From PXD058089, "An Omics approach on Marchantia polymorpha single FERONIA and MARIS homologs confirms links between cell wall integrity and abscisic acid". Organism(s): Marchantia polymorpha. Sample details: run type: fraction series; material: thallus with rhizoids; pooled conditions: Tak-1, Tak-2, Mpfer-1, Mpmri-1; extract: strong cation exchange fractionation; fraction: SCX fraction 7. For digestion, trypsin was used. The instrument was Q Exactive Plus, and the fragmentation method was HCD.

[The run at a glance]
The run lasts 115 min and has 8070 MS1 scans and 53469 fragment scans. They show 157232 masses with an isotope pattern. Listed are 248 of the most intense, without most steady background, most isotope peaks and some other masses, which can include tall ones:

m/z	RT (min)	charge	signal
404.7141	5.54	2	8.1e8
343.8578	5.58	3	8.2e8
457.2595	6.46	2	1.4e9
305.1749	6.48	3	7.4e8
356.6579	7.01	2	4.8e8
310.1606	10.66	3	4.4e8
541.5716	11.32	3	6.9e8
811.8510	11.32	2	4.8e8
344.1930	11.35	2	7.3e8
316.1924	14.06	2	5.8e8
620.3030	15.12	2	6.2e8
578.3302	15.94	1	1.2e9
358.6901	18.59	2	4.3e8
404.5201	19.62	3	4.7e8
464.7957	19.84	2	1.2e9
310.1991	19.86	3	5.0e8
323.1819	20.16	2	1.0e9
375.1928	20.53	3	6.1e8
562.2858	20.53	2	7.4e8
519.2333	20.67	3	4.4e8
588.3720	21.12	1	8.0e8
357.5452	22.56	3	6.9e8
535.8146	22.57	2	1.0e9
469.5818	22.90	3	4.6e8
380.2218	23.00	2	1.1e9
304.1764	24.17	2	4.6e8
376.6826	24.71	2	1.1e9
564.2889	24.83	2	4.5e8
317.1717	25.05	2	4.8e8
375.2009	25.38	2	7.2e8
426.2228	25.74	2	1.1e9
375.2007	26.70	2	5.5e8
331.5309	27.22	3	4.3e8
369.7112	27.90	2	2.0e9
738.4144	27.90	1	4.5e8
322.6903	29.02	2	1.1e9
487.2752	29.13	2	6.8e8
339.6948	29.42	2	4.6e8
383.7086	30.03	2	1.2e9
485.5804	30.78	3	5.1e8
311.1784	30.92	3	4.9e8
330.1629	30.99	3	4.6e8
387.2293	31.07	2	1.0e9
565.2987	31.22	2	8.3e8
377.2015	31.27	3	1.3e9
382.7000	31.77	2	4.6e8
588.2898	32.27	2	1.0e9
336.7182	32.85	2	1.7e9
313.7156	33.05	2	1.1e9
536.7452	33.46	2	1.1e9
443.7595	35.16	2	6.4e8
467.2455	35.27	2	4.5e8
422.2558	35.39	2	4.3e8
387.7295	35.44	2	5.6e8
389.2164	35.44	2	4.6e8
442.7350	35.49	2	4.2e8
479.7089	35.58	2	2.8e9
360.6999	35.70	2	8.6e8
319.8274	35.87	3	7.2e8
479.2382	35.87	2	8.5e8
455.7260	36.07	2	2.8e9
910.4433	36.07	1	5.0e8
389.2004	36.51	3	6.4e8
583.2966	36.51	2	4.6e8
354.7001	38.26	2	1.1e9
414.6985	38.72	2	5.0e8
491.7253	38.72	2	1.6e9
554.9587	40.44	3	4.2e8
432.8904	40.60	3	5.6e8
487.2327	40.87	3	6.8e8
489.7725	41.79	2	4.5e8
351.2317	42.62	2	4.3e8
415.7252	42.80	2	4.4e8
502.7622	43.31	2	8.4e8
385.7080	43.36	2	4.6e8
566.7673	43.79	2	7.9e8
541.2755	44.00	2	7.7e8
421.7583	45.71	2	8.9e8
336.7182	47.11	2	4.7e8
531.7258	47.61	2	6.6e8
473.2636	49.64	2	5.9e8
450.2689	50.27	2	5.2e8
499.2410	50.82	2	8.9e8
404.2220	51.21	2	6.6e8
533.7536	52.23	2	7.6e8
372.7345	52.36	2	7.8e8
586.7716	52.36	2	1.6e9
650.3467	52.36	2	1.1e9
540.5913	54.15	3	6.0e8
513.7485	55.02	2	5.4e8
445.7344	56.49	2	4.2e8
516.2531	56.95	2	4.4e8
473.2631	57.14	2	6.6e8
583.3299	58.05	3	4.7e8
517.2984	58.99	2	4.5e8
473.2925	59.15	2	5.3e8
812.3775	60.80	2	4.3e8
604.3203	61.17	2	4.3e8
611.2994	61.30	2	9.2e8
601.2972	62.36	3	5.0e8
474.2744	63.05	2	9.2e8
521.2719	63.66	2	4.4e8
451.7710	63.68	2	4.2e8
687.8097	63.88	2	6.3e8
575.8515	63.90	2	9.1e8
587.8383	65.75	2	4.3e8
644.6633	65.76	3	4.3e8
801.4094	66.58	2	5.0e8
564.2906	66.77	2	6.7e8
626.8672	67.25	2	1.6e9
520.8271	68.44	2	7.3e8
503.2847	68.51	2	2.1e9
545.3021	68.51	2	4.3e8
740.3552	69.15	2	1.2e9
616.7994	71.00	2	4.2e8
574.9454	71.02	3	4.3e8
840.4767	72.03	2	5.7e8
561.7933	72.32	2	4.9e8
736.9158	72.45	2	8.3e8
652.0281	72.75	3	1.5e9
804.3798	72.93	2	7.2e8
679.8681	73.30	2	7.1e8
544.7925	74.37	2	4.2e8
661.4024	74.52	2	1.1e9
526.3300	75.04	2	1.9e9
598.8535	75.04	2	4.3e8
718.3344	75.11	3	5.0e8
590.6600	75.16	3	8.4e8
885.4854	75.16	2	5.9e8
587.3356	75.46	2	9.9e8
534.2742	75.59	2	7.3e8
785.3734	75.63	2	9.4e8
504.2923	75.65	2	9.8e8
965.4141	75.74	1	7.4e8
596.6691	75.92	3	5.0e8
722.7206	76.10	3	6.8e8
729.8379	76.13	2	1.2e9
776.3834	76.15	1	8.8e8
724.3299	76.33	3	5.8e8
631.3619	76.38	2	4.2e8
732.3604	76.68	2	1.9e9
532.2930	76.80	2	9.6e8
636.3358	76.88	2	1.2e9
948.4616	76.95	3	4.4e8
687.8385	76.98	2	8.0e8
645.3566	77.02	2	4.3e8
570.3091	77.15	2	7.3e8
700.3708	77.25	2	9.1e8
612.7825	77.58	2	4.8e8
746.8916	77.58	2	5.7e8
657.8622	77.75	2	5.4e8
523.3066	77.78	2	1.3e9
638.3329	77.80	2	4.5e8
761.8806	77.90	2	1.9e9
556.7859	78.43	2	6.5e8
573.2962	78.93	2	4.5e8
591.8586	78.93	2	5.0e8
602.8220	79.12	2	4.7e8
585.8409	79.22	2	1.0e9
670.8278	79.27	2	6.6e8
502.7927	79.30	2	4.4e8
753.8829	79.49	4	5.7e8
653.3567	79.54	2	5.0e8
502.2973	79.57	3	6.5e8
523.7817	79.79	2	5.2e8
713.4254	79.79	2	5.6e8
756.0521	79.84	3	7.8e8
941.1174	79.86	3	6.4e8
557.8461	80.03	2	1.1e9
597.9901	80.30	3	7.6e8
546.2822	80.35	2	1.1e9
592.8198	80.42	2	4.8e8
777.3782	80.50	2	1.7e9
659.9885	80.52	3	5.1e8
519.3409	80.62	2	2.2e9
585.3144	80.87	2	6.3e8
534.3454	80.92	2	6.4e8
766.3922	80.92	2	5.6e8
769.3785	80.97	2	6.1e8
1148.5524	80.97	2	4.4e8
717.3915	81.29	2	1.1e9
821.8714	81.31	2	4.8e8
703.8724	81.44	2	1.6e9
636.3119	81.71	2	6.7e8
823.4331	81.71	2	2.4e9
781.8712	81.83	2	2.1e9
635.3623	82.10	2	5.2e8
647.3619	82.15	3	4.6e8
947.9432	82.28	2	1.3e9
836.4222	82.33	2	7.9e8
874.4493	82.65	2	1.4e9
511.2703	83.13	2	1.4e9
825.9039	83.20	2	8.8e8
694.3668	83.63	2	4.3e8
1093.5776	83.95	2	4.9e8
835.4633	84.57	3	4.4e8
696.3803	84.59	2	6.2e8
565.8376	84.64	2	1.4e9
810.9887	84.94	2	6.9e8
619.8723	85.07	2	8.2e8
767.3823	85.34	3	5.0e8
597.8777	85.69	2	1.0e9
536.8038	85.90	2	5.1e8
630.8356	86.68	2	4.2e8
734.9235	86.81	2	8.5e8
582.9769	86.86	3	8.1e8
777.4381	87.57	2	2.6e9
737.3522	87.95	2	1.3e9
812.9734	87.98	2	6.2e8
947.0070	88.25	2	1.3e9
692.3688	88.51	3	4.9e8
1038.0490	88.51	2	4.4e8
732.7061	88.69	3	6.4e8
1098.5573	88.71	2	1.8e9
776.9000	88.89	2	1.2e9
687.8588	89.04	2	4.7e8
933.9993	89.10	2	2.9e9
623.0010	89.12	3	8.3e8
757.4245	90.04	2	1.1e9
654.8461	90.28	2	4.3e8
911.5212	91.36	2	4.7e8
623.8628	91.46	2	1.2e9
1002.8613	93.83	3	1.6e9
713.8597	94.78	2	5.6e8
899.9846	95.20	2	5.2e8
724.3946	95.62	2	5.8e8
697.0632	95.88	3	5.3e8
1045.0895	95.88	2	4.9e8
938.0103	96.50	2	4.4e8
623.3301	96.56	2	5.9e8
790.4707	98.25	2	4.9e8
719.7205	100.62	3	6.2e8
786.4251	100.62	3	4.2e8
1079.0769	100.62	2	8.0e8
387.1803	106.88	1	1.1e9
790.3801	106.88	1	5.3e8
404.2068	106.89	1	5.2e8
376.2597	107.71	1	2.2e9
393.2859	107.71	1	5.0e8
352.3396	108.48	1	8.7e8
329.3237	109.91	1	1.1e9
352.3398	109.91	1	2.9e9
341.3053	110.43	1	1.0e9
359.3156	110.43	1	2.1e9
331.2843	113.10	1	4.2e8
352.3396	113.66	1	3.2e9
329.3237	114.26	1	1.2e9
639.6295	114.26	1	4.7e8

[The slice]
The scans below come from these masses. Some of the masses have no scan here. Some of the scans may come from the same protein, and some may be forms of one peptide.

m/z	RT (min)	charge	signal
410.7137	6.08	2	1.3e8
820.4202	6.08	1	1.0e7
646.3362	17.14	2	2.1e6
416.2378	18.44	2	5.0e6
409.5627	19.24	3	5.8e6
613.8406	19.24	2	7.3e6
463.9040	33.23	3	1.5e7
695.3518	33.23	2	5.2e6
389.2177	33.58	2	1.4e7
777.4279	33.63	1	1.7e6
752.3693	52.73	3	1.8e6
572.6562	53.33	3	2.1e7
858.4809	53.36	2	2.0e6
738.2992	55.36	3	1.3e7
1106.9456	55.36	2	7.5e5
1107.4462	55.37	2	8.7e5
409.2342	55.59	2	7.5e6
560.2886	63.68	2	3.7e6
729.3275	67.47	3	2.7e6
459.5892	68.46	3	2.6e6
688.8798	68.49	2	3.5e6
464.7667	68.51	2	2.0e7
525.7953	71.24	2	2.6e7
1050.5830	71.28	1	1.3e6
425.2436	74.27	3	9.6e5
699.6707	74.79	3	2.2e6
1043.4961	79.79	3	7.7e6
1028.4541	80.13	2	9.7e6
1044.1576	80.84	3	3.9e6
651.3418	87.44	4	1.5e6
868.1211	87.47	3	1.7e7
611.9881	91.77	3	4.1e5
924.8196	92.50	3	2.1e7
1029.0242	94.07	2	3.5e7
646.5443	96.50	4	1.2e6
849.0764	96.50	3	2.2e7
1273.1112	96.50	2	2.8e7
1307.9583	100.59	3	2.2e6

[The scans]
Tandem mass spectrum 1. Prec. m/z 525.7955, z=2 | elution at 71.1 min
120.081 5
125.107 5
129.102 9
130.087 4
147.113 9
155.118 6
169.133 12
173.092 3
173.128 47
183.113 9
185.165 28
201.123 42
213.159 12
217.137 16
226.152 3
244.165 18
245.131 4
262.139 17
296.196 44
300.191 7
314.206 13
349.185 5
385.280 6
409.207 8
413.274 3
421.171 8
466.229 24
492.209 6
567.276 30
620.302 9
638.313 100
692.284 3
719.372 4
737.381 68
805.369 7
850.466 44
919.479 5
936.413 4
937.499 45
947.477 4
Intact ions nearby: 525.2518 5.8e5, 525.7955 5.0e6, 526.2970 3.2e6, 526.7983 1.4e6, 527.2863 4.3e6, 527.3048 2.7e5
Shortlist:
  LSLVATGFDK: 99%
Source protein: Uncharacterized protein (Mp_1g20960, A0AAF6ASH0)
Fragment assignments: F immonium at 120.08 | y1-H2O at 129.10 | y1-NH3 at 130.09 | y1 at 147.11 | internal-AT at 173.09 | a2 at 173.13 | b2-H2O at 183.11 | internal-LV-CO at 185.17 | b2 at 201.12 | internal-LV at 213.16 | y2 at 262.14 | b3-H2O at 296.20 | internal-SLV at 300.19 | b3 at 314.21 | a4 at 385.28 | y3 at 409.21 | b4 at 413.27 | internal-TGFD at 421.17 | y4 at 466.23 | y5 at 567.28 | y6-H2O at 620.30 | y6 at 638.31 | y7-H2O at 719.37 | y7 at 737.38 | y8 at 850.47 | y9-H2O at 919.48 | y9 at 937.50

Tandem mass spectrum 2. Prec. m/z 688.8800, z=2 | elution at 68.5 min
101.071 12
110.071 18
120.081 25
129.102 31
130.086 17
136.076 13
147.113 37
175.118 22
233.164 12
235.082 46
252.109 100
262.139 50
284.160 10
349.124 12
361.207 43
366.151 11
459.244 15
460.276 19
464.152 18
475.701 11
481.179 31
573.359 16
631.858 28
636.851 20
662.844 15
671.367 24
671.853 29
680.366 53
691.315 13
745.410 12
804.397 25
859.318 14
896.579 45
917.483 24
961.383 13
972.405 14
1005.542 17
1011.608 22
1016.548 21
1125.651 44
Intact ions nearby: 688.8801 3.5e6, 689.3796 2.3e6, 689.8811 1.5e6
Shortlist:
  NHNDPILLVVDK: 99%
Source protein: Uncharacterized protein (Mp_1g20960, A0AAF6ASH0)
Fragment assignments: H immonium at 110.07 | y1-H2O at 129.10 | y1-NH3 at 130.09 | y1 at 147.11 | b2-NH3 at 235.08 | b2 at 252.11 | y2 at 262.14 | b3-NH3 at 349.12 | y3 at 361.21 | b3 at 366.15 | b8++ at 459.24 | y4 at 460.28 | b4-NH3 at 464.15 | b4 at 481.18 | y5 at 573.36 | y11++ at 631.86 | parent-NH3++ at 680.37 | b6 at 691.32 | b7 at 804.40 | y8 at 896.58 | b8 at 917.48 | y9 at 1011.61 | b9 at 1016.55 | y10 at 1125.65

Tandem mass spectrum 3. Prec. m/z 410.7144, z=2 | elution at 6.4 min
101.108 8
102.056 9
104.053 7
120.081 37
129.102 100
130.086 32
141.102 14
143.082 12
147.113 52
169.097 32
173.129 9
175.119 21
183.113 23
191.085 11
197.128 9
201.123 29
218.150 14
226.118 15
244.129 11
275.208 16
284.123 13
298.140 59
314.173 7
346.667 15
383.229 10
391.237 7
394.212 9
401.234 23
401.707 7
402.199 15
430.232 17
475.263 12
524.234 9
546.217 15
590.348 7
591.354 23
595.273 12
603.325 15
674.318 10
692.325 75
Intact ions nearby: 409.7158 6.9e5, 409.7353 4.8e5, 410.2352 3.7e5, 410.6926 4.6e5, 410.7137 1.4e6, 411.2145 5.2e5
Shortlist:
  KPADFDK: 95%
Source protein: Chlorophyll a-b binding protein, chloroplastic (AXG93_3036s1330, A0A176WA68)
Fragment assignments: a1 at 101.11 | F immonium at 120.08 | y1-H2O at 129.10 | y1-NH3 at 130.09 | internal-PA-CO at 141.10 | y1 at 147.11 | internal-PA at 169.10 | y2-H2O at 244.13 | internal-PAD at 284.12 | y5++ at 298.14 | y6++ at 346.67 | b4-H2O at 394.21 | parent-H2O++ at 401.71 | parent-NH3++ at 402.20 | y4 at 524.23 | internal-PADFD at 546.22 | y5 at 595.27 | b6 at 674.32 | y6 at 692.33

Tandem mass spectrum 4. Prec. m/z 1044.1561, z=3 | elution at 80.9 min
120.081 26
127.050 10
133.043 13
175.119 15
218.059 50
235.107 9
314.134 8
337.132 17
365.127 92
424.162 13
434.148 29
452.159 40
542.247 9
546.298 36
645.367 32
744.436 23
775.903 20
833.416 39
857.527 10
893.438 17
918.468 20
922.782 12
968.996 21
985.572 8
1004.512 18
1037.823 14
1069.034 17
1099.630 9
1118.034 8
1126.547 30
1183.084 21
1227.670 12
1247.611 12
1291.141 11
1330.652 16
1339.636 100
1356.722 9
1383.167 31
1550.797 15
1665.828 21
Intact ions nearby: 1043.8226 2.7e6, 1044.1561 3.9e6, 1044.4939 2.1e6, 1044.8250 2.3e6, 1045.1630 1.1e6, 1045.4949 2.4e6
Shortlist:
  C[+57.0215]GFSPSEIDEATGIN[+0.9840]GHEQNQLVVGSQVR at M+1: 90%
Source protein: Uncharacterized protein (Mp_1g20960, A0AAF6ASH0)
Fragment assignments: F immonium at 120.08 | a1 at 133.04 | y1 at 175.12 | b2 at 218.06 | internal-FS at 235.11 | internal-PSE at 314.13 | a3 at 337.13 | b3 at 365.13 | a4 at 424.16 | b4-H2O at 434.15 | b4 at 452.16 | internal-PSEID at 542.25 | y5 at 546.30 | y6 at 645.37 | y7 at 744.44 | y14++ at 775.90 | y15++ at 833.42 | y17++ at 918.47 | y18++ at 969.00 | y9 at 985.57 | y19++ at 1004.51 | parent-H2O+++ at 1037.82 | y20++ at 1069.03 | y10 at 1099.63 | y21-NH3++ at 1118.03 | y21++ at 1126.55 | y22++ at 1183.08 | y11 at 1227.67 | y23++ at 1247.61 | y25-H2O++ at 1330.65 | y12 at 1356.72 | y26++ at 1383.17 | y14 at 1550.80 | y15 at 1665.83

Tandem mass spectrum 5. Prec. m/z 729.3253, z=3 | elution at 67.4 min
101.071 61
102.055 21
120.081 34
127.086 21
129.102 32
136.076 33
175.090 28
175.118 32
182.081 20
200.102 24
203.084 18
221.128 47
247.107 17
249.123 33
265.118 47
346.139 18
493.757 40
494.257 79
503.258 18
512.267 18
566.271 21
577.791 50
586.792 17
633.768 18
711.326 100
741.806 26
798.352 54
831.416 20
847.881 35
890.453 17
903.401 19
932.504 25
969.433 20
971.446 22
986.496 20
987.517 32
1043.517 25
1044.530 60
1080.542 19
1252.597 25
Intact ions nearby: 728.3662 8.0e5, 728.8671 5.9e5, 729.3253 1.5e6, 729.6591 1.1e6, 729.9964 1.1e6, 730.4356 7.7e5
Shortlist:
  EYAQVLTDC[+57.0215]HTLYC[+57.0215]EQR: 90%
Source protein: Conserved oligomeric Golgi complex subunit 3 (AXG93_4022s1100, A0A176VZ63)
Fragment assignments: Q immonium at 101.07 | a1 at 102.06 | Y immonium at 136.08 | y1 at 175.12 | a2 at 265.12 | b3-H2O at 346.14 | y9++ at 633.77 | y11++ at 741.81 | y12++ at 798.35 | y13++ at 847.88 | b8-NH3 at 903.40

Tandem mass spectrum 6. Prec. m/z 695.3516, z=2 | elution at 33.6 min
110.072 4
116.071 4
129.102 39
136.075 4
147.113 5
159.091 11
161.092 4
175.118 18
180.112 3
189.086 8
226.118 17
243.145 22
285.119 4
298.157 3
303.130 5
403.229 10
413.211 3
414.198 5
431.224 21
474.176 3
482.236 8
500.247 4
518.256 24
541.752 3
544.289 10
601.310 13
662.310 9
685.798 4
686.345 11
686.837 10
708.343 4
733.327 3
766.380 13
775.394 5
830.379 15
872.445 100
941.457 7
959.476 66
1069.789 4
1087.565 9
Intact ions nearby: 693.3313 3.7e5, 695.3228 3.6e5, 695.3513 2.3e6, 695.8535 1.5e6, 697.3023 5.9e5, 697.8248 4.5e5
Shortlist:
  STNKSPLGSDLDR: 99%
Source protein: Chlorophyll a-b binding protein, chloroplastic (AXG93_3036s1330, A0A176WA68)
Fragment assignments: a2 at 161.09 | y1 at 175.12 | b2 at 189.09 | internal-NK at 243.15 | b3-H2O at 285.12 | b3 at 303.13 | y3 at 403.23 | b4-H2O at 413.21 | b4-NH3 at 414.20 | b4 at 431.22 | b5-H2O at 500.25 | b5 at 518.26 | y10++ at 544.29 | y11++ at 601.31 | y6 at 662.31 | parent-H2O++ at 686.35 | parent-NH3++ at 686.84 | y7 at 775.39 | b9 at 872.45 | y9 at 959.48 | y10 at 1087.57

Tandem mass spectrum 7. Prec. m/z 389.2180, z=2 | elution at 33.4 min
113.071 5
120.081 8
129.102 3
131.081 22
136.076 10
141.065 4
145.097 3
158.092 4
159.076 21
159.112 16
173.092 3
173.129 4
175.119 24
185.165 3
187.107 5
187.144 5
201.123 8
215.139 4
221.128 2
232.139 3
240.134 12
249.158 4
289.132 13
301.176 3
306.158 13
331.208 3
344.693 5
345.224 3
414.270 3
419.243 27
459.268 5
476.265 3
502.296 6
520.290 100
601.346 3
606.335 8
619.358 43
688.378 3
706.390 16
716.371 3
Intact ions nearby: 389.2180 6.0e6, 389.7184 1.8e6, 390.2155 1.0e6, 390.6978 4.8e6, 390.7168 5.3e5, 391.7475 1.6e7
Shortlist:
  ASVTIMR: 99%
Source protein: Uncharacterized protein (Mp_1g20960, A0AAF6ASH0)
Fragment assignments: a2 at 131.08 | b2-H2O at 141.07 | y1-NH3 at 158.09 | b2 at 159.08 | internal-SV-CO at 159.11 | internal-VT-CO at 173.13 | y1 at 175.12 | internal-SV at 187.11 | internal-TI-CO at 187.14 | internal-VT at 201.12 | internal-TI at 215.14 | b3-H2O at 240.13 | y2-NH3 at 289.13 | y5-H2O++ at 301.18 | y2 at 306.16 | y6-H2O++ at 344.69 | y3 at 419.24 | y4 at 520.29 | y5-H2O at 601.35 | y5 at 619.36 | y6-H2O at 688.38 | y6 at 706.39

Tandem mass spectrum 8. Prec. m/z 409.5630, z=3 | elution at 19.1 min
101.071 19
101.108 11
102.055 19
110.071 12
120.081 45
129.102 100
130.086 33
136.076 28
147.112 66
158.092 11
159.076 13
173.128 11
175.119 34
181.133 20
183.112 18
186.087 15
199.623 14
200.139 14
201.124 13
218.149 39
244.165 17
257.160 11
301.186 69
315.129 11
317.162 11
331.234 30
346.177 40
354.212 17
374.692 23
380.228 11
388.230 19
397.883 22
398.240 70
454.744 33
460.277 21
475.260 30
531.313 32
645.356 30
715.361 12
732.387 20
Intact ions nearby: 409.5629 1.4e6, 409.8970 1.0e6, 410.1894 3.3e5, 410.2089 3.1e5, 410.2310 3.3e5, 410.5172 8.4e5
Shortlist:
  KTAPPSNAELAK: 99%
Source protein: Chlorophyll a-b binding protein, chloroplastic (AXG93_3036s1330, A0A176WA68)
Fragment assignments: a1 at 101.11 | E immonium at 102.06 | y1-H2O at 129.10 | y1-NH3 at 130.09 | y1 at 147.11 | internal-NA-CO at 158.09 | internal-NA at 186.09 | b4++ at 199.62 | y2-H2O at 200.14 | y2-NH3 at 201.12 | y2 at 218.15 | b3 at 301.19 | internal-NAE at 315.13 | y3 at 331.23 | b4-H2O at 380.23 | b4 at 398.24 | y9-H2O++ at 454.74 | y4 at 460.28 | y5 at 531.31 | y6 at 645.36 | y7-NH3 at 715.36 | y7 at 732.39

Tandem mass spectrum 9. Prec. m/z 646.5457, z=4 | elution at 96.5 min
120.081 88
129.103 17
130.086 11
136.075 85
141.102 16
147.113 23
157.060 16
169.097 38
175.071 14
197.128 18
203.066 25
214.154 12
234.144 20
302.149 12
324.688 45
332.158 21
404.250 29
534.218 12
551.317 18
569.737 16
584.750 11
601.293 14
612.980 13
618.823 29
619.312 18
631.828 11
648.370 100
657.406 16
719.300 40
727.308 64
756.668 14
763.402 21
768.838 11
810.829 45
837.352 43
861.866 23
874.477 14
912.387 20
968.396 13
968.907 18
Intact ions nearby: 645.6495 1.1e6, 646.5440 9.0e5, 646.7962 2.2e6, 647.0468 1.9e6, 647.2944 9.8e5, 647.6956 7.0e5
Shortlist:
  SDIPAYLTGEVPGDYGFDPFGLSK and a calcium ion in place of two protons (+37.947 Da), position not fixed by the fragments: 40%
Source protein: Chlorophyll a-b binding protein, chloroplastic (AXG93_3036s1330, A0A176WA68), if the peptide is right
Fragment assignments: F immonium at 120.08 | y1-H2O at 129.10 | y1-NH3 at 130.09 | Y immonium at 136.08 | internal-PA-CO at 141.10 | y1 at 147.11 | internal-PA at 169.10 | a2 at 175.07 | internal-VP at 197.13 | b2 at 203.07 | y2 at 234.14 | internal-PFG at 302.15 | y6++ at 324.69 | internal-PAY at 332.16 | y4 at 404.25 | y5 at 551.32 | y6 at 648.37 | y13++ at 719.30 | y7 at 763.40 | y14++ at 768.84 | y16++ at 861.87 | y17++ at 912.39

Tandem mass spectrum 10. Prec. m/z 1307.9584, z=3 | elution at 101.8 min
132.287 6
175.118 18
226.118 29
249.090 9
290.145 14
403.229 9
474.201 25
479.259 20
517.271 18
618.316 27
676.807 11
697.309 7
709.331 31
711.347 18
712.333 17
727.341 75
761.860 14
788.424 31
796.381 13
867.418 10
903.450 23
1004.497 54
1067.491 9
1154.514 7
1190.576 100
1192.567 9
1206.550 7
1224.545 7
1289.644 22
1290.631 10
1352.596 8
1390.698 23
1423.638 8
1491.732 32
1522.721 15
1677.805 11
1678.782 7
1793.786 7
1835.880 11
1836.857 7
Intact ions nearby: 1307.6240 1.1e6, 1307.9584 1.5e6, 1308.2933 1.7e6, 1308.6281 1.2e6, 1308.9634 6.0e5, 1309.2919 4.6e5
Shortlist: none found

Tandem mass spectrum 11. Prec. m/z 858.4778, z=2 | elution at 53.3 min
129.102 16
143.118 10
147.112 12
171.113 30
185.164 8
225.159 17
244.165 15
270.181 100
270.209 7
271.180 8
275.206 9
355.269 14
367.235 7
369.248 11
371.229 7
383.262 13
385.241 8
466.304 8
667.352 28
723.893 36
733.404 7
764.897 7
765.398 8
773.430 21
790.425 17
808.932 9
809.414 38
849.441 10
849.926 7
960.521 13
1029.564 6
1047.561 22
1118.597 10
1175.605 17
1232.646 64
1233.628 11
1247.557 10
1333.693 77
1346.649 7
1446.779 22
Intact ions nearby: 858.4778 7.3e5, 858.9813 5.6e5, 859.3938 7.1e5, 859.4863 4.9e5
Shortlist:
  VAVITGGASGIGEETVKK: 99%
Source protein: Uncharacterized protein (AXG93_2490s1030, A0A176W7E7)
Fragment assignments: y1-H2O at 129.10 | a2 at 143.12 | y1 at 147.11 | b2 at 171.11 | b3 at 270.18 | y2 at 275.21 | a4 at 355.27 | internal-VITG at 371.23 | b4 at 383.26 | internal-AVIT at 385.24 | b5-H2O at 466.30 | y14++ at 667.35 | y15++ at 723.89 | y6 at 733.40 | y16-NH3++ at 764.90 | y16-NH3++ isotope at 765.40 | y16++ at 773.43 | y7 at 790.43 | y17++ at 808.93 | y9 at 960.52 | y10-H2O at 1029.56 | y10 at 1047.56 | y11 at 1118.60 | y12 at 1175.61 | y13 at 1232.65 | y14 at 1333.69 | y15 at 1446.78

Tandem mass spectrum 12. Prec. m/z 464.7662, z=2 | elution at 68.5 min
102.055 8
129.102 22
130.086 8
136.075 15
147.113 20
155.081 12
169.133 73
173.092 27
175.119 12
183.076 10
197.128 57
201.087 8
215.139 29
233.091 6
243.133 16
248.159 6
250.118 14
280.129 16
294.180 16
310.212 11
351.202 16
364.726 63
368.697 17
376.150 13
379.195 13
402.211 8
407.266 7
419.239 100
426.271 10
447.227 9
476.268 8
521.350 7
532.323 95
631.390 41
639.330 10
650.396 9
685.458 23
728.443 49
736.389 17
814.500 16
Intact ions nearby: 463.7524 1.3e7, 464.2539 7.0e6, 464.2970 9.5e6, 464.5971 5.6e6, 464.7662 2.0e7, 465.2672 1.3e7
Shortlist:
  EAPVLPFR: 99%
Source protein: 2-C-methyl-D-erythritol 2,4-cyclodiphosphate synthase (AXG93_4019s1140, A0A176WMG4)
Fragment assignments: a1 at 102.06 | internal-PV-CO at 169.13 | a2 at 173.09 | y1 at 175.12 | b2-H2O at 183.08 | internal-PV at 197.13 | b2 at 201.09 | b3-H2O at 280.13 | internal-PVL at 310.21 | y6++ at 364.73 | b4-H2O at 379.20 | y3-NH3 at 402.21 | internal-PVLP at 407.27 | y3 at 419.24 | y4 at 532.32 | y5 at 631.39 | y6 at 728.44

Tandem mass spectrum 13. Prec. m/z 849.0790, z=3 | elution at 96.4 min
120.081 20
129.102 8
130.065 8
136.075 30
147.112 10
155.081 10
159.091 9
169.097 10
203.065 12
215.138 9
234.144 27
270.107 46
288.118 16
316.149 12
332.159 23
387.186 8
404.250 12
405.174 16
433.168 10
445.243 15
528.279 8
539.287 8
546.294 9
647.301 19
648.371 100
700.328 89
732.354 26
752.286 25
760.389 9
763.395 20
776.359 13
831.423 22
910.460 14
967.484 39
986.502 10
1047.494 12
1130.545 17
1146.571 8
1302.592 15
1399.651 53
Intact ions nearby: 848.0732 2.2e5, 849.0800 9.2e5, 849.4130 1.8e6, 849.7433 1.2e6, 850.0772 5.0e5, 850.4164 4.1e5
Shortlist:
  SDIPAYLTGEVPGDYGFDPFGLSK: 99%
Source protein: Chlorophyll a-b binding protein, chloroplastic (AXG93_3036s1330, A0A176WA68)
Fragment assignments: F immonium at 120.08 | y1-H2O at 129.10 | Y immonium at 136.08 | y1 at 147.11 | internal-PG at 155.08 | internal-PA at 169.10 | b2 at 203.07 | internal-LT at 215.14 | y2 at 234.14 | internal-PGD at 270.11 | internal-TGE at 288.12 | b3 at 316.15 | internal-PAY at 332.16 | internal-TGEV at 387.19 | y4 at 404.25 | internal-PGDY at 433.17 | internal-IPAY at 445.24 | b6 at 647.30 | y6 at 648.37 | y13++ at 700.33 | b7 at 760.39 | y7 at 763.40 | y8 at 910.46 | y9 at 967.48 | b10 at 1047.49 | y10 at 1130.55 | b11 at 1146.57 | y12 at 1302.59 | y13 at 1399.65

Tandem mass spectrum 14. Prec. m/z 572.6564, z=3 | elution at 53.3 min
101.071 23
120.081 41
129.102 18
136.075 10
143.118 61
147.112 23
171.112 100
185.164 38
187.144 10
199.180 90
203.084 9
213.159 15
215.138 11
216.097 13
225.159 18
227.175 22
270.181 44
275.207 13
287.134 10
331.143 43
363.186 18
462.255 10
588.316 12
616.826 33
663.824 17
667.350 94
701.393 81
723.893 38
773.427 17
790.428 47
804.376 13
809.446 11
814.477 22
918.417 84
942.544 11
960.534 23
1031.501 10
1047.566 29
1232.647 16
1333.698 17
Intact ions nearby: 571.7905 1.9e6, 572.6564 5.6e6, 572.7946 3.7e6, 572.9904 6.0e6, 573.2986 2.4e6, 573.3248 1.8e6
The same neutral mass as scan 11, at another charge and at about the same time. Shared peaks include that scan's y7, y9, y10, y13, y14, y14++, y15++ and y16++.
Shortlist:
  VAVITGGASGIGEETVKK: 99%
Source protein: Uncharacterized protein (AXG93_2490s1030, A0A176W7E7)
Fragment assignments: y1-H2O at 129.10 | a2 at 143.12 | y1 at 147.11 | b2 at 171.11 | internal-VI-CO at 185.16 | internal-IT-CO at 187.14 | internal-VI at 213.16 | internal-IT at 215.14 | internal-TGG at 216.10 | b3 at 270.18 | y2 at 275.21 | internal-TGGA at 287.13 | y12++ at 588.32 | y13++ at 616.83 | y14++ at 667.35 | y15++ at 723.89 | y16++ at 773.43 | y7 at 790.43 | y9 at 960.53 | y10 at 1047.57 | y13 at 1232.65 | y14 at 1333.70

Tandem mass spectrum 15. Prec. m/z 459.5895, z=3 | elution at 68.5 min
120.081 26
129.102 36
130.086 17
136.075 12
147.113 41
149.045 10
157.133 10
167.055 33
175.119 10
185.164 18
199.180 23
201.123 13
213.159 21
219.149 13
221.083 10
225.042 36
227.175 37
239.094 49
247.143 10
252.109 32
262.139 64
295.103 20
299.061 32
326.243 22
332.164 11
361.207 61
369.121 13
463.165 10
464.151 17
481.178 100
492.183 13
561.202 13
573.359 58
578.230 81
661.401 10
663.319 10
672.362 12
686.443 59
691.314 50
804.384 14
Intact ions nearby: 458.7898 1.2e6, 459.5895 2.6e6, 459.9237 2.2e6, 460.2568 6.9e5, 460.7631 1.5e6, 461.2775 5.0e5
The same neutral mass as scan 2, in a different charge state and at about the same time. Recurring here: scan 2's b2, b4, b6, y1, y2, y3 and y5.
Shortlist:
  NHNDPILLVVDK: 99%
Source protein: Uncharacterized protein (Mp_1g20960, A0AAF6ASH0)
Fragment assignments: y1-H2O at 129.10 | y1-NH3 at 130.09 | y1 at 147.11 | internal-LV-CO at 185.16 | internal-IL-CO at 199.18 | internal-LV at 213.16 | internal-IL at 227.18 | b2 at 252.11 | y2 at 262.14 | internal-LLV at 326.24 | y3 at 361.21 | b4-H2O at 463.17 | b4-NH3 at 464.15 | b4 at 481.18 | b5-NH3 at 561.20 | y5 at 573.36 | b5 at 578.23 | a6 at 663.32 | y6 at 686.44 | b6 at 691.31

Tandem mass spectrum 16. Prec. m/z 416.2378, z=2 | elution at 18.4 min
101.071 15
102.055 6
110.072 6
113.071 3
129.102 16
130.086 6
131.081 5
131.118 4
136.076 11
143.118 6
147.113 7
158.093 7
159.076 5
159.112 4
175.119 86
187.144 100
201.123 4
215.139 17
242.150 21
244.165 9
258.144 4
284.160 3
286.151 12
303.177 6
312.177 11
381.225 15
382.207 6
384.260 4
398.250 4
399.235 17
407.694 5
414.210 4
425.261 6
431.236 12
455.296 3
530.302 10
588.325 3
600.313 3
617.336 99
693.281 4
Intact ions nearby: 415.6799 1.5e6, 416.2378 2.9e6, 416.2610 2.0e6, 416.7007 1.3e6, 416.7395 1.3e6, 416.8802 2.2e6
Shortlist:
  TLSVQQR: 99%
Source protein: Uncharacterized protein (Mp_1g20960, A0AAF6ASH0)
Fragment assignments: Q immonium at 101.07 | y1-NH3 at 158.09 | y1 at 175.12 | a2 at 187.14 | internal-LS at 201.12 | b2 at 215.14 | b3-H2O at 284.16 | y2-NH3 at 286.15 | y2 at 303.18 | y3-NH3 at 414.21 | y3 at 431.24 | y4 at 530.30 | y5-NH3 at 600.31 | y5 at 617.34

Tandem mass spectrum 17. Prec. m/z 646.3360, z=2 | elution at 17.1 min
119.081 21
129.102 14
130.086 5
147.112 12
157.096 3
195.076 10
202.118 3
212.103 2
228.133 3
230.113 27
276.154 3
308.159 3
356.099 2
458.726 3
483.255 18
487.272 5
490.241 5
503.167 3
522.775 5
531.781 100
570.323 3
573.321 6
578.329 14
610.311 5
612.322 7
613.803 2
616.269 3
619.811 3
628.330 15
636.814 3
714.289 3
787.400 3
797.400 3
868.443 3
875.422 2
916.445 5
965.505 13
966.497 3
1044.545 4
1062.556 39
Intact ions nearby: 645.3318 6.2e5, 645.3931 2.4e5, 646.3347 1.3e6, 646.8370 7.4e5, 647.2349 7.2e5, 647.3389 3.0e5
Shortlist:
  TQPPASHPTVEK: 99%
Source protein: Uncharacterized protein (AXG93_131s1080, A0A176W003)
Fragment assignments: y1-H2O at 129.10 | y1-NH3 at 130.09 | y1 at 147.11 | a2 at 202.12 | b2-H2O at 212.10 | b2 at 230.11 | y2 at 276.15 | y9++ at 483.26 | internal-PPASH at 490.24 | y10-H2O++ at 522.78 | y10++ at 531.78 | y5 at 573.32 | y8 at 868.44 | y9 at 965.51 | y10-H2O at 1044.55 | y10 at 1062.56

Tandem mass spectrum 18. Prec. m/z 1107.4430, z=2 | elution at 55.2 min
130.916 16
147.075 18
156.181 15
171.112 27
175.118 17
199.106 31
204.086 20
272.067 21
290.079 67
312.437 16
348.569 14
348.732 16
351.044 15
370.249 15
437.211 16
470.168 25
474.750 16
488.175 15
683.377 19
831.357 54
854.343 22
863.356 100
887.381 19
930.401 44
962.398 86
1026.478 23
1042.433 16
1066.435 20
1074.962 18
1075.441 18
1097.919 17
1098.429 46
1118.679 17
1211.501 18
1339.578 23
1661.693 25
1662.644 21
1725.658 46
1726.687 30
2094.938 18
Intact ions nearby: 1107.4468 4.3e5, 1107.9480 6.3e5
Shortlist:
  EC[+57.0215]PTPEC[+57.0215]GAGTFM[+15.9949]ANHFDR at M+1: 85%
Source protein: Ubiquitin-like domain-containing protein (AXG93_4875s1250, A0A176WQ30)
Fragment assignments: internal-PT-CO at 171.11 | y1 at 175.12 | internal-PT at 199.11 | b2-H2O at 272.07 | b2 at 290.08 | y3 at 437.21 | b4-H2O at 470.17 | b4 at 488.18 | y15-CH4SO++ at 831.36 | y15-H2O++ at 854.34 | y15++ at 863.36 | y17-CH4SO++ at 930.40 | y17++ at 962.40 | y18++ at 1042.43 | parent-H2O++ at 1097.92 | parent-NH3++ at 1098.43 | y12 at 1339.58

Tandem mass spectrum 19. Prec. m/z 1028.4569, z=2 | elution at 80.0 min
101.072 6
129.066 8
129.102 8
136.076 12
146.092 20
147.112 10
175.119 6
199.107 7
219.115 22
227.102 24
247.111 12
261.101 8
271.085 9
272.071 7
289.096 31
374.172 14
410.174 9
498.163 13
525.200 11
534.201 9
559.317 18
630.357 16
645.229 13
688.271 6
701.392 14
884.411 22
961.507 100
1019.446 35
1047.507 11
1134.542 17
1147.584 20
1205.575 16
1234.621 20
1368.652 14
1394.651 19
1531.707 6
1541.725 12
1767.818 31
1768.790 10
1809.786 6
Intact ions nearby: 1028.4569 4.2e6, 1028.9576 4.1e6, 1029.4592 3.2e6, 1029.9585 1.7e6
Shortlist:
  QC[+57.0215]PEFC[+57.0215]SWPYAAGGGLQK: 99%
Source protein: Uncharacterized protein (AXG93_131s1080, A0A176W003)
Fragment assignments: a1 at 101.07 | internal-AG at 129.07 | y1-H2O at 129.10 | Y immonium at 136.08 | y1 at 147.11 | internal-PE-CO at 199.11 | internal-PE at 227.10 | a2 at 261.10 | b2-H2O at 271.09 | b2-NH3 at 272.07 | b2 at 289.10 | internal-PEF at 374.17 | b4-NH3 at 498.16 | internal-C[+57.0215]PEF at 534.20 | y6 at 559.32 | y7 at 630.36 | b5-NH3 at 645.23 | y8 at 701.39 | y16++ at 884.41 | y10 at 961.51 | parent-H2O++ at 1019.45 | y11 at 1147.58 | y12 at 1234.62 | y13 at 1394.65 | y14 at 1541.73 | y16 at 1767.82

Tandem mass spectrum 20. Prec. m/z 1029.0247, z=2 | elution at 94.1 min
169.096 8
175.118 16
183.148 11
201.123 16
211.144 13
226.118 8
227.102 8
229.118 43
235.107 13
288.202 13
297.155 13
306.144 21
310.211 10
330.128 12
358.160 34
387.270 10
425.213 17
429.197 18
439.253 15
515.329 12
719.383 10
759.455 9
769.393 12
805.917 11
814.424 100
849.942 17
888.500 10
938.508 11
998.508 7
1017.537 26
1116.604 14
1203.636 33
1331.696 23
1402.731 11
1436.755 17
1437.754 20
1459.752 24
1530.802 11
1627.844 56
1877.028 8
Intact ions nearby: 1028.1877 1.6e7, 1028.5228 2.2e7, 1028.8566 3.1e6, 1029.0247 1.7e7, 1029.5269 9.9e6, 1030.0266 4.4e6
Shortlist:
  VEEAPAGAQSVEEMLQVLR at M+1: 99%
Source protein: Uncharacterized protein (Mp_1g20960, A0AAF6ASH0)
Fragment assignments: internal-AP at 169.10 | y1 at 175.12 | a2 at 201.12 | internal-PAG at 226.12 | b2 at 229.12 | y2 at 288.20 | internal-APAG at 297.16 | internal-EEA at 330.13 | b3 at 358.16 | y3 at 387.27 | internal-PAGAQ at 425.21 | b4 at 429.20 | y4 at 515.33 | y6 at 759.46 | y15-NH3++ at 805.92 | y15++ at 814.42 | y16++ at 849.94 | y7 at 888.50 | y8 at 1017.54 | y9 at 1116.60 | y10 at 1203.64 | y11 at 1331.70 | y12 at 1402.73 | y13 at 1459.75 | y14 at 1530.80 | y15 at 1627.84

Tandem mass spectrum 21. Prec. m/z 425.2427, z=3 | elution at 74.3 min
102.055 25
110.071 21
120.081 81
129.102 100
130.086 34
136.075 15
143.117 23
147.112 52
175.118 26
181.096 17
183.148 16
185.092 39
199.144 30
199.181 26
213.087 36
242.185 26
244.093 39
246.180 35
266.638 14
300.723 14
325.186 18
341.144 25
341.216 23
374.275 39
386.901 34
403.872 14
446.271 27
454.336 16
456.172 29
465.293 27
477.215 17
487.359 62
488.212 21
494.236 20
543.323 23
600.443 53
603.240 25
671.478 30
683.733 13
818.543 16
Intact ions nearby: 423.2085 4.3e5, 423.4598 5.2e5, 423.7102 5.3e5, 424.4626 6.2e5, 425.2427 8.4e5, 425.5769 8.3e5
Shortlist:
  DPDQFALLKVK: 99%
Source protein: Chlorophyll a-b binding protein, chloroplastic (AXG93_3036s1330, A0A176WA68)
Fragment assignments: F immonium at 120.08 | y1-H2O at 129.10 | y1-NH3 at 130.09 | y1 at 147.11 | a2 at 185.09 | b2 at 213.09 | internal-LK at 242.19 | internal-DQ at 244.09 | y2 at 246.18 | y5++ at 300.72 | internal-PDQ at 341.14 | y3 at 374.28 | y10+++ at 386.90 | internal-LLKV at 454.34 | b4 at 456.17 | y8-NH3++ at 465.29 | y4 at 487.36 | internal-PDQF at 488.21 | y5 at 600.44 | b5 at 603.24 | y6 at 671.48 | y7 at 818.54

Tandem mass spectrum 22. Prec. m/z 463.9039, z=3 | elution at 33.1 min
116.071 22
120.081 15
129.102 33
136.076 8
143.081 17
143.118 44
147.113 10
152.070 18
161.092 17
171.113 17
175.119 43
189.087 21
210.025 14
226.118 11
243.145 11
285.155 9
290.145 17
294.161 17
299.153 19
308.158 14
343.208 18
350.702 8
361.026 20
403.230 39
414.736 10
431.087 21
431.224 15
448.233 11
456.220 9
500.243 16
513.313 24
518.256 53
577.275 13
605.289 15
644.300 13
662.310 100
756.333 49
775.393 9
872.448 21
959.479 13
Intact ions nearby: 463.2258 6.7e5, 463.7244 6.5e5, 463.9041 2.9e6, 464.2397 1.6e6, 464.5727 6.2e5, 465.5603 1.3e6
Same neutral mass as scan 6, at another charge. The peaks in common include that scan's b4, b5, b9, y1, y3, y6, y7 and y9.
Shortlist:
  STNKSPLGSDLDR: 99%
Source protein: Chlorophyll a-b binding protein, chloroplastic (AXG93_3036s1330, A0A176WA68)
Fragment assignments: internal-LG-CO at 143.12 | a2 at 161.09 | internal-LG at 171.11 | y1 at 175.12 | b2 at 189.09 | internal-NK at 243.15 | y2 at 290.15 | b6-H2O++ at 299.15 | b6++ at 308.16 | y3 at 403.23 | b4 at 431.22 | b5-H2O at 500.24 | b5 at 518.26 | y5 at 605.29 | y6-H2O at 644.30 | y6 at 662.31 | y7 at 775.39 | b9 at 872.45 | y9 at 959.48

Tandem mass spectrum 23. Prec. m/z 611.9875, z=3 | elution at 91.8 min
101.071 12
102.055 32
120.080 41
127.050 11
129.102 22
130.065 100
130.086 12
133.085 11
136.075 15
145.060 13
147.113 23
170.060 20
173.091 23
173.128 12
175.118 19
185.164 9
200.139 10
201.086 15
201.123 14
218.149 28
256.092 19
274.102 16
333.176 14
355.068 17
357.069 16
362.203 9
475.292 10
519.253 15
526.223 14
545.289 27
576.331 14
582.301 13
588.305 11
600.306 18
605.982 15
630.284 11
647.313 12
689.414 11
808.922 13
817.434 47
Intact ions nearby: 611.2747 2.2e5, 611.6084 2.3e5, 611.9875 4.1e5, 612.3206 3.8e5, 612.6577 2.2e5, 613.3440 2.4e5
Shortlist: unidentified

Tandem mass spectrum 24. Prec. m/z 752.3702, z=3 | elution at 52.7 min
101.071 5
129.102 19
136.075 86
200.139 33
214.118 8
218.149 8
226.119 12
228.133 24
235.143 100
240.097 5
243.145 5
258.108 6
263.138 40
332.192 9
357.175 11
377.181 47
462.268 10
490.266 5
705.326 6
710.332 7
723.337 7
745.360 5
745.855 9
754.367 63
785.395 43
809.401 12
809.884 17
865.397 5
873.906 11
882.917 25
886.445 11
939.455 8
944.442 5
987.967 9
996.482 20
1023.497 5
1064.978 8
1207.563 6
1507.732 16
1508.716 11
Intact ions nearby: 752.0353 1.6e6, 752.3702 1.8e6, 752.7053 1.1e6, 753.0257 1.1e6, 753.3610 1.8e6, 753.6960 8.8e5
Shortlist:
  YVNIEQPQSTAHTPPC[+57.0215]VNKA at M+1: 90%
Source protein: FAD dependent oxidoreductase domain-containing protein (AXG93_4343s1310, A0A176VU83)
Fragment assignments: Q immonium at 101.07 | Y immonium at 136.08 | y2-H2O at 200.14 | internal-VN at 214.12 | y2 at 218.15 | internal-QP at 226.12 | internal-NI at 228.13 | a2 at 235.14 | internal-EQ-H2O at 240.10 | internal-NK at 243.15 | internal-EQ at 258.11 | b2 at 263.14 | y3 at 332.19 | internal-NIE at 357.18 | b3 at 377.18 | a4 at 462.27 | b4 at 490.27 | y14-H2O++ at 745.36 | y14-NH3++ at 745.86 | y14++ at 754.37 | y7 at 785.40 | y15-NH3++ at 809.88 | y16-H2O++ at 873.91 | y16++ at 882.92 | y8 at 886.45 | y17++ at 939.46 | y18-NH3++ at 987.97 | y18++ at 996.48 | y9 at 1023.50 | y14 at 1507.73

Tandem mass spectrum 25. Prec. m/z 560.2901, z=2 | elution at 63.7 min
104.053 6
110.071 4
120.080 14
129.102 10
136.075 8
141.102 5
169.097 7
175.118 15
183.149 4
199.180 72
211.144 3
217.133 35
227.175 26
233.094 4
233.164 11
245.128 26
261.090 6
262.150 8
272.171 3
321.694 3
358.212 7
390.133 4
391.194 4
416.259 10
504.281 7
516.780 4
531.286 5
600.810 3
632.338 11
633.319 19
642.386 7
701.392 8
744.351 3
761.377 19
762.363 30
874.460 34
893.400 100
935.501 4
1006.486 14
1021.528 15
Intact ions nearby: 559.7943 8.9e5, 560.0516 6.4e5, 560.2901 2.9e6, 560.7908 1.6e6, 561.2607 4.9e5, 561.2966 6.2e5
Shortlist:
  IIMEELESR: 99%
Source protein: Conserved oligomeric Golgi complex subunit 3 (AXG93_4022s1100, A0A176VZ63)
Fragment assignments: M immonium at 104.05 | y1 at 175.12 | a2 at 199.18 | b2 at 227.18 | internal-ME-CO at 233.09 | y2-NH3 at 245.13 | internal-ME at 261.09 | y2 at 262.15 | b3 at 358.21 | internal-MEE at 390.13 | y3 at 391.19 | y4 at 504.28 | y5 at 633.32 | y6-H2O at 744.35 | y6 at 762.36 | y7 at 893.40 | y8 at 1006.49

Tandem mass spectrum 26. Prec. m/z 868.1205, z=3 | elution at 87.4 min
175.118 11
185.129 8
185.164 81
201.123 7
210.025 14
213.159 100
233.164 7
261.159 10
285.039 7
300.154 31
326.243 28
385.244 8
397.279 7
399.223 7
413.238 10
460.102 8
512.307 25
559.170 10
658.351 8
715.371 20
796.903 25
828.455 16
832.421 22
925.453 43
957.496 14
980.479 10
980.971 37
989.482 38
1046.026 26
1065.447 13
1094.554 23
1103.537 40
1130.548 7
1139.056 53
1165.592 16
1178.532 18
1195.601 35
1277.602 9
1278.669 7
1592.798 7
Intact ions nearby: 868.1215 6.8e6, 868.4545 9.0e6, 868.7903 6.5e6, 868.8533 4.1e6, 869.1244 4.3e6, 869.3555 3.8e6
Shortlist:
  VIIADIQDAAGEQLAHELGGPETVR: 99%
Source protein: Uncharacterized protein (AXG93_2490s1030, A0A176W7E7)
Fragment assignments: y1 at 175.12 | internal-IA at 185.13 | a2 at 185.16 | internal-TV at 201.12 | b2 at 213.16 | internal-IAD at 300.15 | b3 at 326.24 | b4 at 397.28 | internal-IIAD at 413.24 | b5 at 512.31 | y6 at 658.35 | y7 at 715.37 | y15++ at 796.90 | y8 at 828.46 | y16++ at 832.42 | y18++ at 925.45 | y9 at 957.50 | y19-H2O++ at 980.48 | y19-NH3++ at 980.97 | y19++ at 989.48 | y20++ at 1046.03 | y10 at 1094.55 | y21++ at 1103.54 | y22-NH3++ at 1130.55 | y22++ at 1139.06 | y11 at 1165.59 | y23++ at 1195.60 | y12 at 1278.67 | y15 at 1592.80

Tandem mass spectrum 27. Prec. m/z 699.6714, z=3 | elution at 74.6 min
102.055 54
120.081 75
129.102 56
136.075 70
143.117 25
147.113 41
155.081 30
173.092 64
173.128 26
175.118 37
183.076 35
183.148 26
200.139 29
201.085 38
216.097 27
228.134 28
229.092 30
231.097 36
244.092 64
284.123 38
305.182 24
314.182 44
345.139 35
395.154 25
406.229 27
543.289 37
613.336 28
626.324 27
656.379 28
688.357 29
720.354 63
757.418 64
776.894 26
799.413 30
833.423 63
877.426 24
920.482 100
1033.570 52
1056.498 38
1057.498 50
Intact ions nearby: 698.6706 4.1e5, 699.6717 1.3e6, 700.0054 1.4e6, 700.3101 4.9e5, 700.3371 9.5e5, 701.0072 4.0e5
Shortlist:
  EATENLGMAM[+15.9949]IYTLHTSAK: 90%
  EATENLGM[+15.9949]AMIYTLHTSAK: 10%
Source protein: RWD domain-containing protein (AXG93_1504s1000, A0A176VN29)
Fragment assignments, taking the likeliest candidate: a1 at 102.06 | y1-H2O at 129.10 | Y immonium at 136.08 | y1 at 147.11 | a2 at 173.09 | b2-H2O at 183.08 | y2-H2O at 200.14 | b2 at 201.09 | internal-EN-CO at 216.10 | internal-NL at 228.13 | internal-TE at 231.10 | internal-EN at 244.09 | b3-H2O at 284.12 | y3 at 305.18 | internal-TEN at 345.14 | y4 at 406.23 | y5 at 543.29 | y11++ at 626.32 | y6 at 656.38 | y13-CH4SO++ at 688.36 | y13++ at 720.35 | y7 at 757.42 | y14++ at 776.89 | y8 at 920.48 | y9 at 1033.57

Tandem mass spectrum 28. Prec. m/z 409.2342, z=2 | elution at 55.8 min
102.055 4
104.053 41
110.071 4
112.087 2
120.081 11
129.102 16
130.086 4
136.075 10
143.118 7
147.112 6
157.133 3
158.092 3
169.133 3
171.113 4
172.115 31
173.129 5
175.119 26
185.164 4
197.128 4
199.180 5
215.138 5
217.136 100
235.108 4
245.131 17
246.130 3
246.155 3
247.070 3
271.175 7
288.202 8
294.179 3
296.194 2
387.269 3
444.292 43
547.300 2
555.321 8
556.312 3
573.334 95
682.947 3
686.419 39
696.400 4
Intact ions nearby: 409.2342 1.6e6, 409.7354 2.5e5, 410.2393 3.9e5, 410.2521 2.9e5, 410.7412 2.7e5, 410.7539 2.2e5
Shortlist:
  MLEGVLR: 99%
Source protein: Uncharacterized protein (Mp_1g20960, A0AAF6ASH0)
Fragment assignments: E immonium at 102.06 | M immonium at 104.05 | R-NH3 immonium at 112.09 | y1-NH3 at 158.09 | y1 at 175.12 | a2 at 217.14 | b2 at 245.13 | y2-NH3 at 271.18 | y2 at 288.20 | y3 at 387.27 | y4 at 444.29 | y5-H2O at 555.32 | y5-NH3 at 556.31 | y5 at 573.33 | y6 at 686.42

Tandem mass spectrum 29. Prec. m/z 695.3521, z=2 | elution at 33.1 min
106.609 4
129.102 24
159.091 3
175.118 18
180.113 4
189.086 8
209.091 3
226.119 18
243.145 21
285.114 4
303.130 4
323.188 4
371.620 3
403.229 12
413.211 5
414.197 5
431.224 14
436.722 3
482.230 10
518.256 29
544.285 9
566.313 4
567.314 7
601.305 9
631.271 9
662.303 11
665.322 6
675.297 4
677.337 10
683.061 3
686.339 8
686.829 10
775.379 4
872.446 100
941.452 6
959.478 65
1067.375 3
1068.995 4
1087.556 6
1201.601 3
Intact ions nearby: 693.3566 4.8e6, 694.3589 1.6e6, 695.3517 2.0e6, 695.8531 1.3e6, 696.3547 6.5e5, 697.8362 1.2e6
Same neutral mass as scan 22, in a different charge state and at about the same time. Recurring here: that scan's b2, b4, b5, b9, y1, y3, y6 and y9.
Shortlist:
  STNKSPLGSDLDR: 99%
Source protein: Chlorophyll a-b binding protein, chloroplastic (AXG93_3036s1330, A0A176WA68)
Fragment assignments: y1 at 175.12 | b2 at 189.09 | internal-NK at 243.15 | b3-H2O at 285.11 | b3 at 303.13 | y3 at 403.23 | b4-H2O at 413.21 | b4-NH3 at 414.20 | b4 at 431.22 | b9++ at 436.72 | b5 at 518.26 | y10++ at 544.29 | y11++ at 601.31 | y6 at 662.30 | parent-H2O++ at 686.34 | parent-NH3++ at 686.83 | b9 at 872.45 | y9-H2O at 941.45 | y9 at 959.48 | y10 at 1087.56 | y11 at 1201.60

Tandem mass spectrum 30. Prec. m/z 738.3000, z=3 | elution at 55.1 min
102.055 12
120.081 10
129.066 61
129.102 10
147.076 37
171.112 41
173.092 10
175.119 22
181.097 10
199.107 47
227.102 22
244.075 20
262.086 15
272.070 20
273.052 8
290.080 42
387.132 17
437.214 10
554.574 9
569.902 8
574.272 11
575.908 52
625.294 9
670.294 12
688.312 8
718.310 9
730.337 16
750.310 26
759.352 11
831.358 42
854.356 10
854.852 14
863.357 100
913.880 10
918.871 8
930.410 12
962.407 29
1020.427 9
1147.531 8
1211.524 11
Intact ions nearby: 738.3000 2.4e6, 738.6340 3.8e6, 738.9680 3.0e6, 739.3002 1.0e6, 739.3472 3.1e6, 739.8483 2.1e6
Shortlist:
  EC[+57.0215]PTPEC[+57.0215]GAGTFM[+15.9949]ANHFDR: 99%
Source protein: Ubiquitin-like domain-containing protein (AXG93_4875s1250, A0A176WQ30)
Fragment assignments: a1 at 102.06 | F immonium at 120.08 | internal-GA at 129.07 | internal-PT-CO at 171.11 | y1 at 175.12 | internal-PT-H2O at 181.10 | internal-PT at 199.11 | internal-PE at 227.10 | a2 at 262.09 | b2-H2O at 272.07 | b2 at 290.08 | b3 at 387.13 | y3 at 437.21 | y4 at 574.27 | y12++ at 670.29 | y5 at 688.31 | y13-CH4SO++ at 718.31 | y13++ at 750.31 | y6 at 759.35 | y15-CH4SO++ at 831.36 | y15-H2O++ at 854.36 | y15-NH3++ at 854.85 | y15++ at 863.36 | y16++ at 913.88 | y17-CH4SO++ at 930.41 | y17++ at 962.41 | y10-CH4SO at 1147.53 | y10 at 1211.52

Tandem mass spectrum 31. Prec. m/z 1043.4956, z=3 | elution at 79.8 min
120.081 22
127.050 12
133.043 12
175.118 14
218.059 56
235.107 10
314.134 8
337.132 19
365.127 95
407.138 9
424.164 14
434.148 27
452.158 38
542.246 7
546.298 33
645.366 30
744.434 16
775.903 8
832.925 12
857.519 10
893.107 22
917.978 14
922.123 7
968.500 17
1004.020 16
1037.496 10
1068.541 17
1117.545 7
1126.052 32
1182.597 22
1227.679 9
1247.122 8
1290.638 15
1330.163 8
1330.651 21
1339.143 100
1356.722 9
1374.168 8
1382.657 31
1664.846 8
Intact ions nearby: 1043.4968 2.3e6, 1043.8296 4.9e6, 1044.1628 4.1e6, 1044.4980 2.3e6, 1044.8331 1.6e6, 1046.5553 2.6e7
Shortlist:
  C[+57.0215]GFSPSEIDEATGINGHEQNQLVVGSQVR: 99%
Source protein: Uncharacterized protein (Mp_1g20960, A0AAF6ASH0)
Fragment assignments: F immonium at 120.08 | a1 at 133.04 | y1 at 175.12 | b2 at 218.06 | internal-FS at 235.11 | internal-PSE at 314.13 | a3 at 337.13 | b3 at 365.13 | a4 at 424.16 | b4-H2O at 434.15 | b4 at 452.16 | internal-PSEID at 542.25 | y5 at 546.30 | y6 at 645.37 | y7 at 744.43 | y14++ at 775.90 | y15++ at 832.93 | y8 at 857.52 | y17++ at 917.98 | y26+++ at 922.12 | y18++ at 968.50 | y19++ at 1004.02 | parent-H2O+++ at 1037.50 | y20++ at 1068.54 | y21-NH3++ at 1117.55 | y21++ at 1126.05 | y22++ at 1182.60 | y11 at 1227.68 | y23++ at 1247.12 | y24++ at 1290.64 | y25-H2O++ at 1330.16 | y25-NH3++ at 1330.65 | y12 at 1356.72 | y26-NH3++ at 1374.17 | y15 at 1664.85

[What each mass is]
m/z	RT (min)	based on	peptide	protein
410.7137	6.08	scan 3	KPADFDK	Chlorophyll a-b binding protein, chloroplastic (A0A176WA68)
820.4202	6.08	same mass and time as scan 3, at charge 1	KPADFDK	Chlorophyll a-b binding protein, chloroplastic (A0A176WA68)
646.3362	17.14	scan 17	TQPPASHPTVEK	Uncharacterized protein (A0A176W003)
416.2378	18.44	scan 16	TLSVQQR	Uncharacterized protein (A0AAF6ASH0)
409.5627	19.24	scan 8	KTAPPSNAELAK	Chlorophyll a-b binding protein, chloroplastic (A0A176WA68)
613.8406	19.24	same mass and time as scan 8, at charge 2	KTAPPSNAELAK	Chlorophyll a-b binding protein, chloroplastic (A0A176WA68)
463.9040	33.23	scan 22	STNKSPLGSDLDR	Chlorophyll a-b binding protein, chloroplastic (A0A176WA68)
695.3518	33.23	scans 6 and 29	STNKSPLGSDLDR	Chlorophyll a-b binding protein, chloroplastic (A0A176WA68)
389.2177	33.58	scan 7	ASVTIMR	Uncharacterized protein (A0AAF6ASH0)
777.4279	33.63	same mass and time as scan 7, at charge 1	ASVTIMR	Uncharacterized protein (A0AAF6ASH0)
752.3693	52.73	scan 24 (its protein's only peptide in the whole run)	YVNIEQPQSTAHTPPC[+57.0215]VNKA at M+1	FAD dependent oxidoreductase domain-containing protein (A0A176VU83) (rests on one peptide)
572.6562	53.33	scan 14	VAVITGGASGIGEETVKK	Uncharacterized protein (A0A176W7E7)
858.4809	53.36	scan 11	VAVITGGASGIGEETVKK	Uncharacterized protein (A0A176W7E7)
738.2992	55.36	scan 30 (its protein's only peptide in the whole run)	EC[+57.0215]PTPEC[+57.0215]GAGTFM[+15.9949]ANHFDR	Ubiquitin-like domain-containing protein (A0A176WQ30) (rests on one peptide)
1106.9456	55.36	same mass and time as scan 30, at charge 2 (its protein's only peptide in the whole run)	EC[+57.0215]PTPEC[+57.0215]GAGTFM[+15.9949]ANHFDR	Ubiquitin-like domain-containing protein (A0A176WQ30) (rests on one peptide)
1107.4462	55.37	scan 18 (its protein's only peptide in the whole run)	EC[+57.0215]PTPEC[+57.0215]GAGTFM[+15.9949]ANHFDR at M+1	Ubiquitin-like domain-containing protein (A0A176WQ30) (rests on one peptide)
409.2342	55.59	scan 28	MLEGVLR	Uncharacterized protein (A0AAF6ASH0)
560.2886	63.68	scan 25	IIMEELESR	Conserved oligomeric Golgi complex subunit 3 (A0A176VZ63)
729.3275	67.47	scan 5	EYAQVLTDC[+57.0215]HTLYC[+57.0215]EQR	Conserved oligomeric Golgi complex subunit 3 (A0A176VZ63)
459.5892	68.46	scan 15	NHNDPILLVVDK	Uncharacterized protein (A0AAF6ASH0)
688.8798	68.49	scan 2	NHNDPILLVVDK	Uncharacterized protein (A0AAF6ASH0)
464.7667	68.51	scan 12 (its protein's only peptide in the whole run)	EAPVLPFR	2-C-methyl-D-erythritol 2,4-cyclodiphosphate synthase (A0A176WMG4) (rests on one peptide)
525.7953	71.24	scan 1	LSLVATGFDK	Uncharacterized protein (A0AAF6ASH0)
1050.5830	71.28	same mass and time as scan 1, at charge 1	LSLVATGFDK	Uncharacterized protein (A0AAF6ASH0)
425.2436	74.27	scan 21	DPDQFALLKVK	Chlorophyll a-b binding protein, chloroplastic (A0A176WA68)
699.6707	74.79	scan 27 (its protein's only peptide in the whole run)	EATENLGMAM[+15.9949]IYTLHTSAK (site uncertain)	RWD domain-containing protein (A0A176VN29) (rests on one peptide)
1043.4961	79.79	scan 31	C[+57.0215]GFSPSEIDEATGINGHEQNQLVVGSQVR	Uncharacterized protein (A0AAF6ASH0)
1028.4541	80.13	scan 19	QC[+57.0215]PEFC[+57.0215]SWPYAAGGGLQK	Uncharacterized protein (A0A176W003)
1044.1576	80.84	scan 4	C[+57.0215]GFSPSEIDEATGIN[+0.9840]GHEQNQLVVGSQVR at M+1	Uncharacterized protein (A0AAF6ASH0)
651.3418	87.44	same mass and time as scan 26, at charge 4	VIIADIQDAAGEQLAHELGGPETVR	Uncharacterized protein (A0A176W7E7)
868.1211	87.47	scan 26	VIIADIQDAAGEQLAHELGGPETVR	Uncharacterized protein (A0A176W7E7)
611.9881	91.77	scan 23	unknown	-
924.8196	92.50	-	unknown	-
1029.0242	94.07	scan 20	VEEAPAGAQSVEEMLQVLR at M+1	Uncharacterized protein (A0AAF6ASH0)
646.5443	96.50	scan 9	SDIPAYLTGEVPGDYGFDPFGLSK plus a calcium ion in place of two protons (+37.947 Da), site not determined (only a guess)	Chlorophyll a-b binding protein, chloroplastic (A0A176WA68), if the peptide is right
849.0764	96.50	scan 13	SDIPAYLTGEVPGDYGFDPFGLSK	Chlorophyll a-b binding protein, chloroplastic (A0A176WA68)
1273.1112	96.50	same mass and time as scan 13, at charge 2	SDIPAYLTGEVPGDYGFDPFGLSK	Chlorophyll a-b binding protein, chloroplastic (A0A176WA68)
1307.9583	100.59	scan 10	unknown	-

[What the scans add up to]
- Scans 1, 2, 4, 7, 15, 16, 20, 28 and 31: 7 peptides of Uncharacterized protein (Mp_1g20960, A0AAF6ASH0). These scans cover residues 81-99, 118-156, 175-181, 264-270, 284-290 and 370-381 of its 439 residues.
- Scans 3, 6, 8, 13, 21, 22 and 29: 5 peptides of Chlorophyll a-b binding protein, chloroplastic (AXG93_3036s1330, A0A176WA68). These scans cover residues 57-68, 86-116, 197-209 and 224-234 of its 290 residues. Scan 9 may belong here too.
- Scans 5 and 25: 2 peptides of Conserved oligomeric Golgi complex subunit 3 (AXG93_4022s1100, A0A176VZ63). These scans cover residues 239-247 and 252-268 of its 720 residues.
- Scans 11, 14 and 26: 2 peptides of Uncharacterized protein (AXG93_2490s1030, A0A176W7E7). These scans cover residues 18-35 and 43-67 of its 284 residues.
- Scans 17 and 19: 2 peptides of Uncharacterized protein (AXG93_131s1080, A0A176W003). These scans cover residues 113-124 and 230-247 of its 501 residues.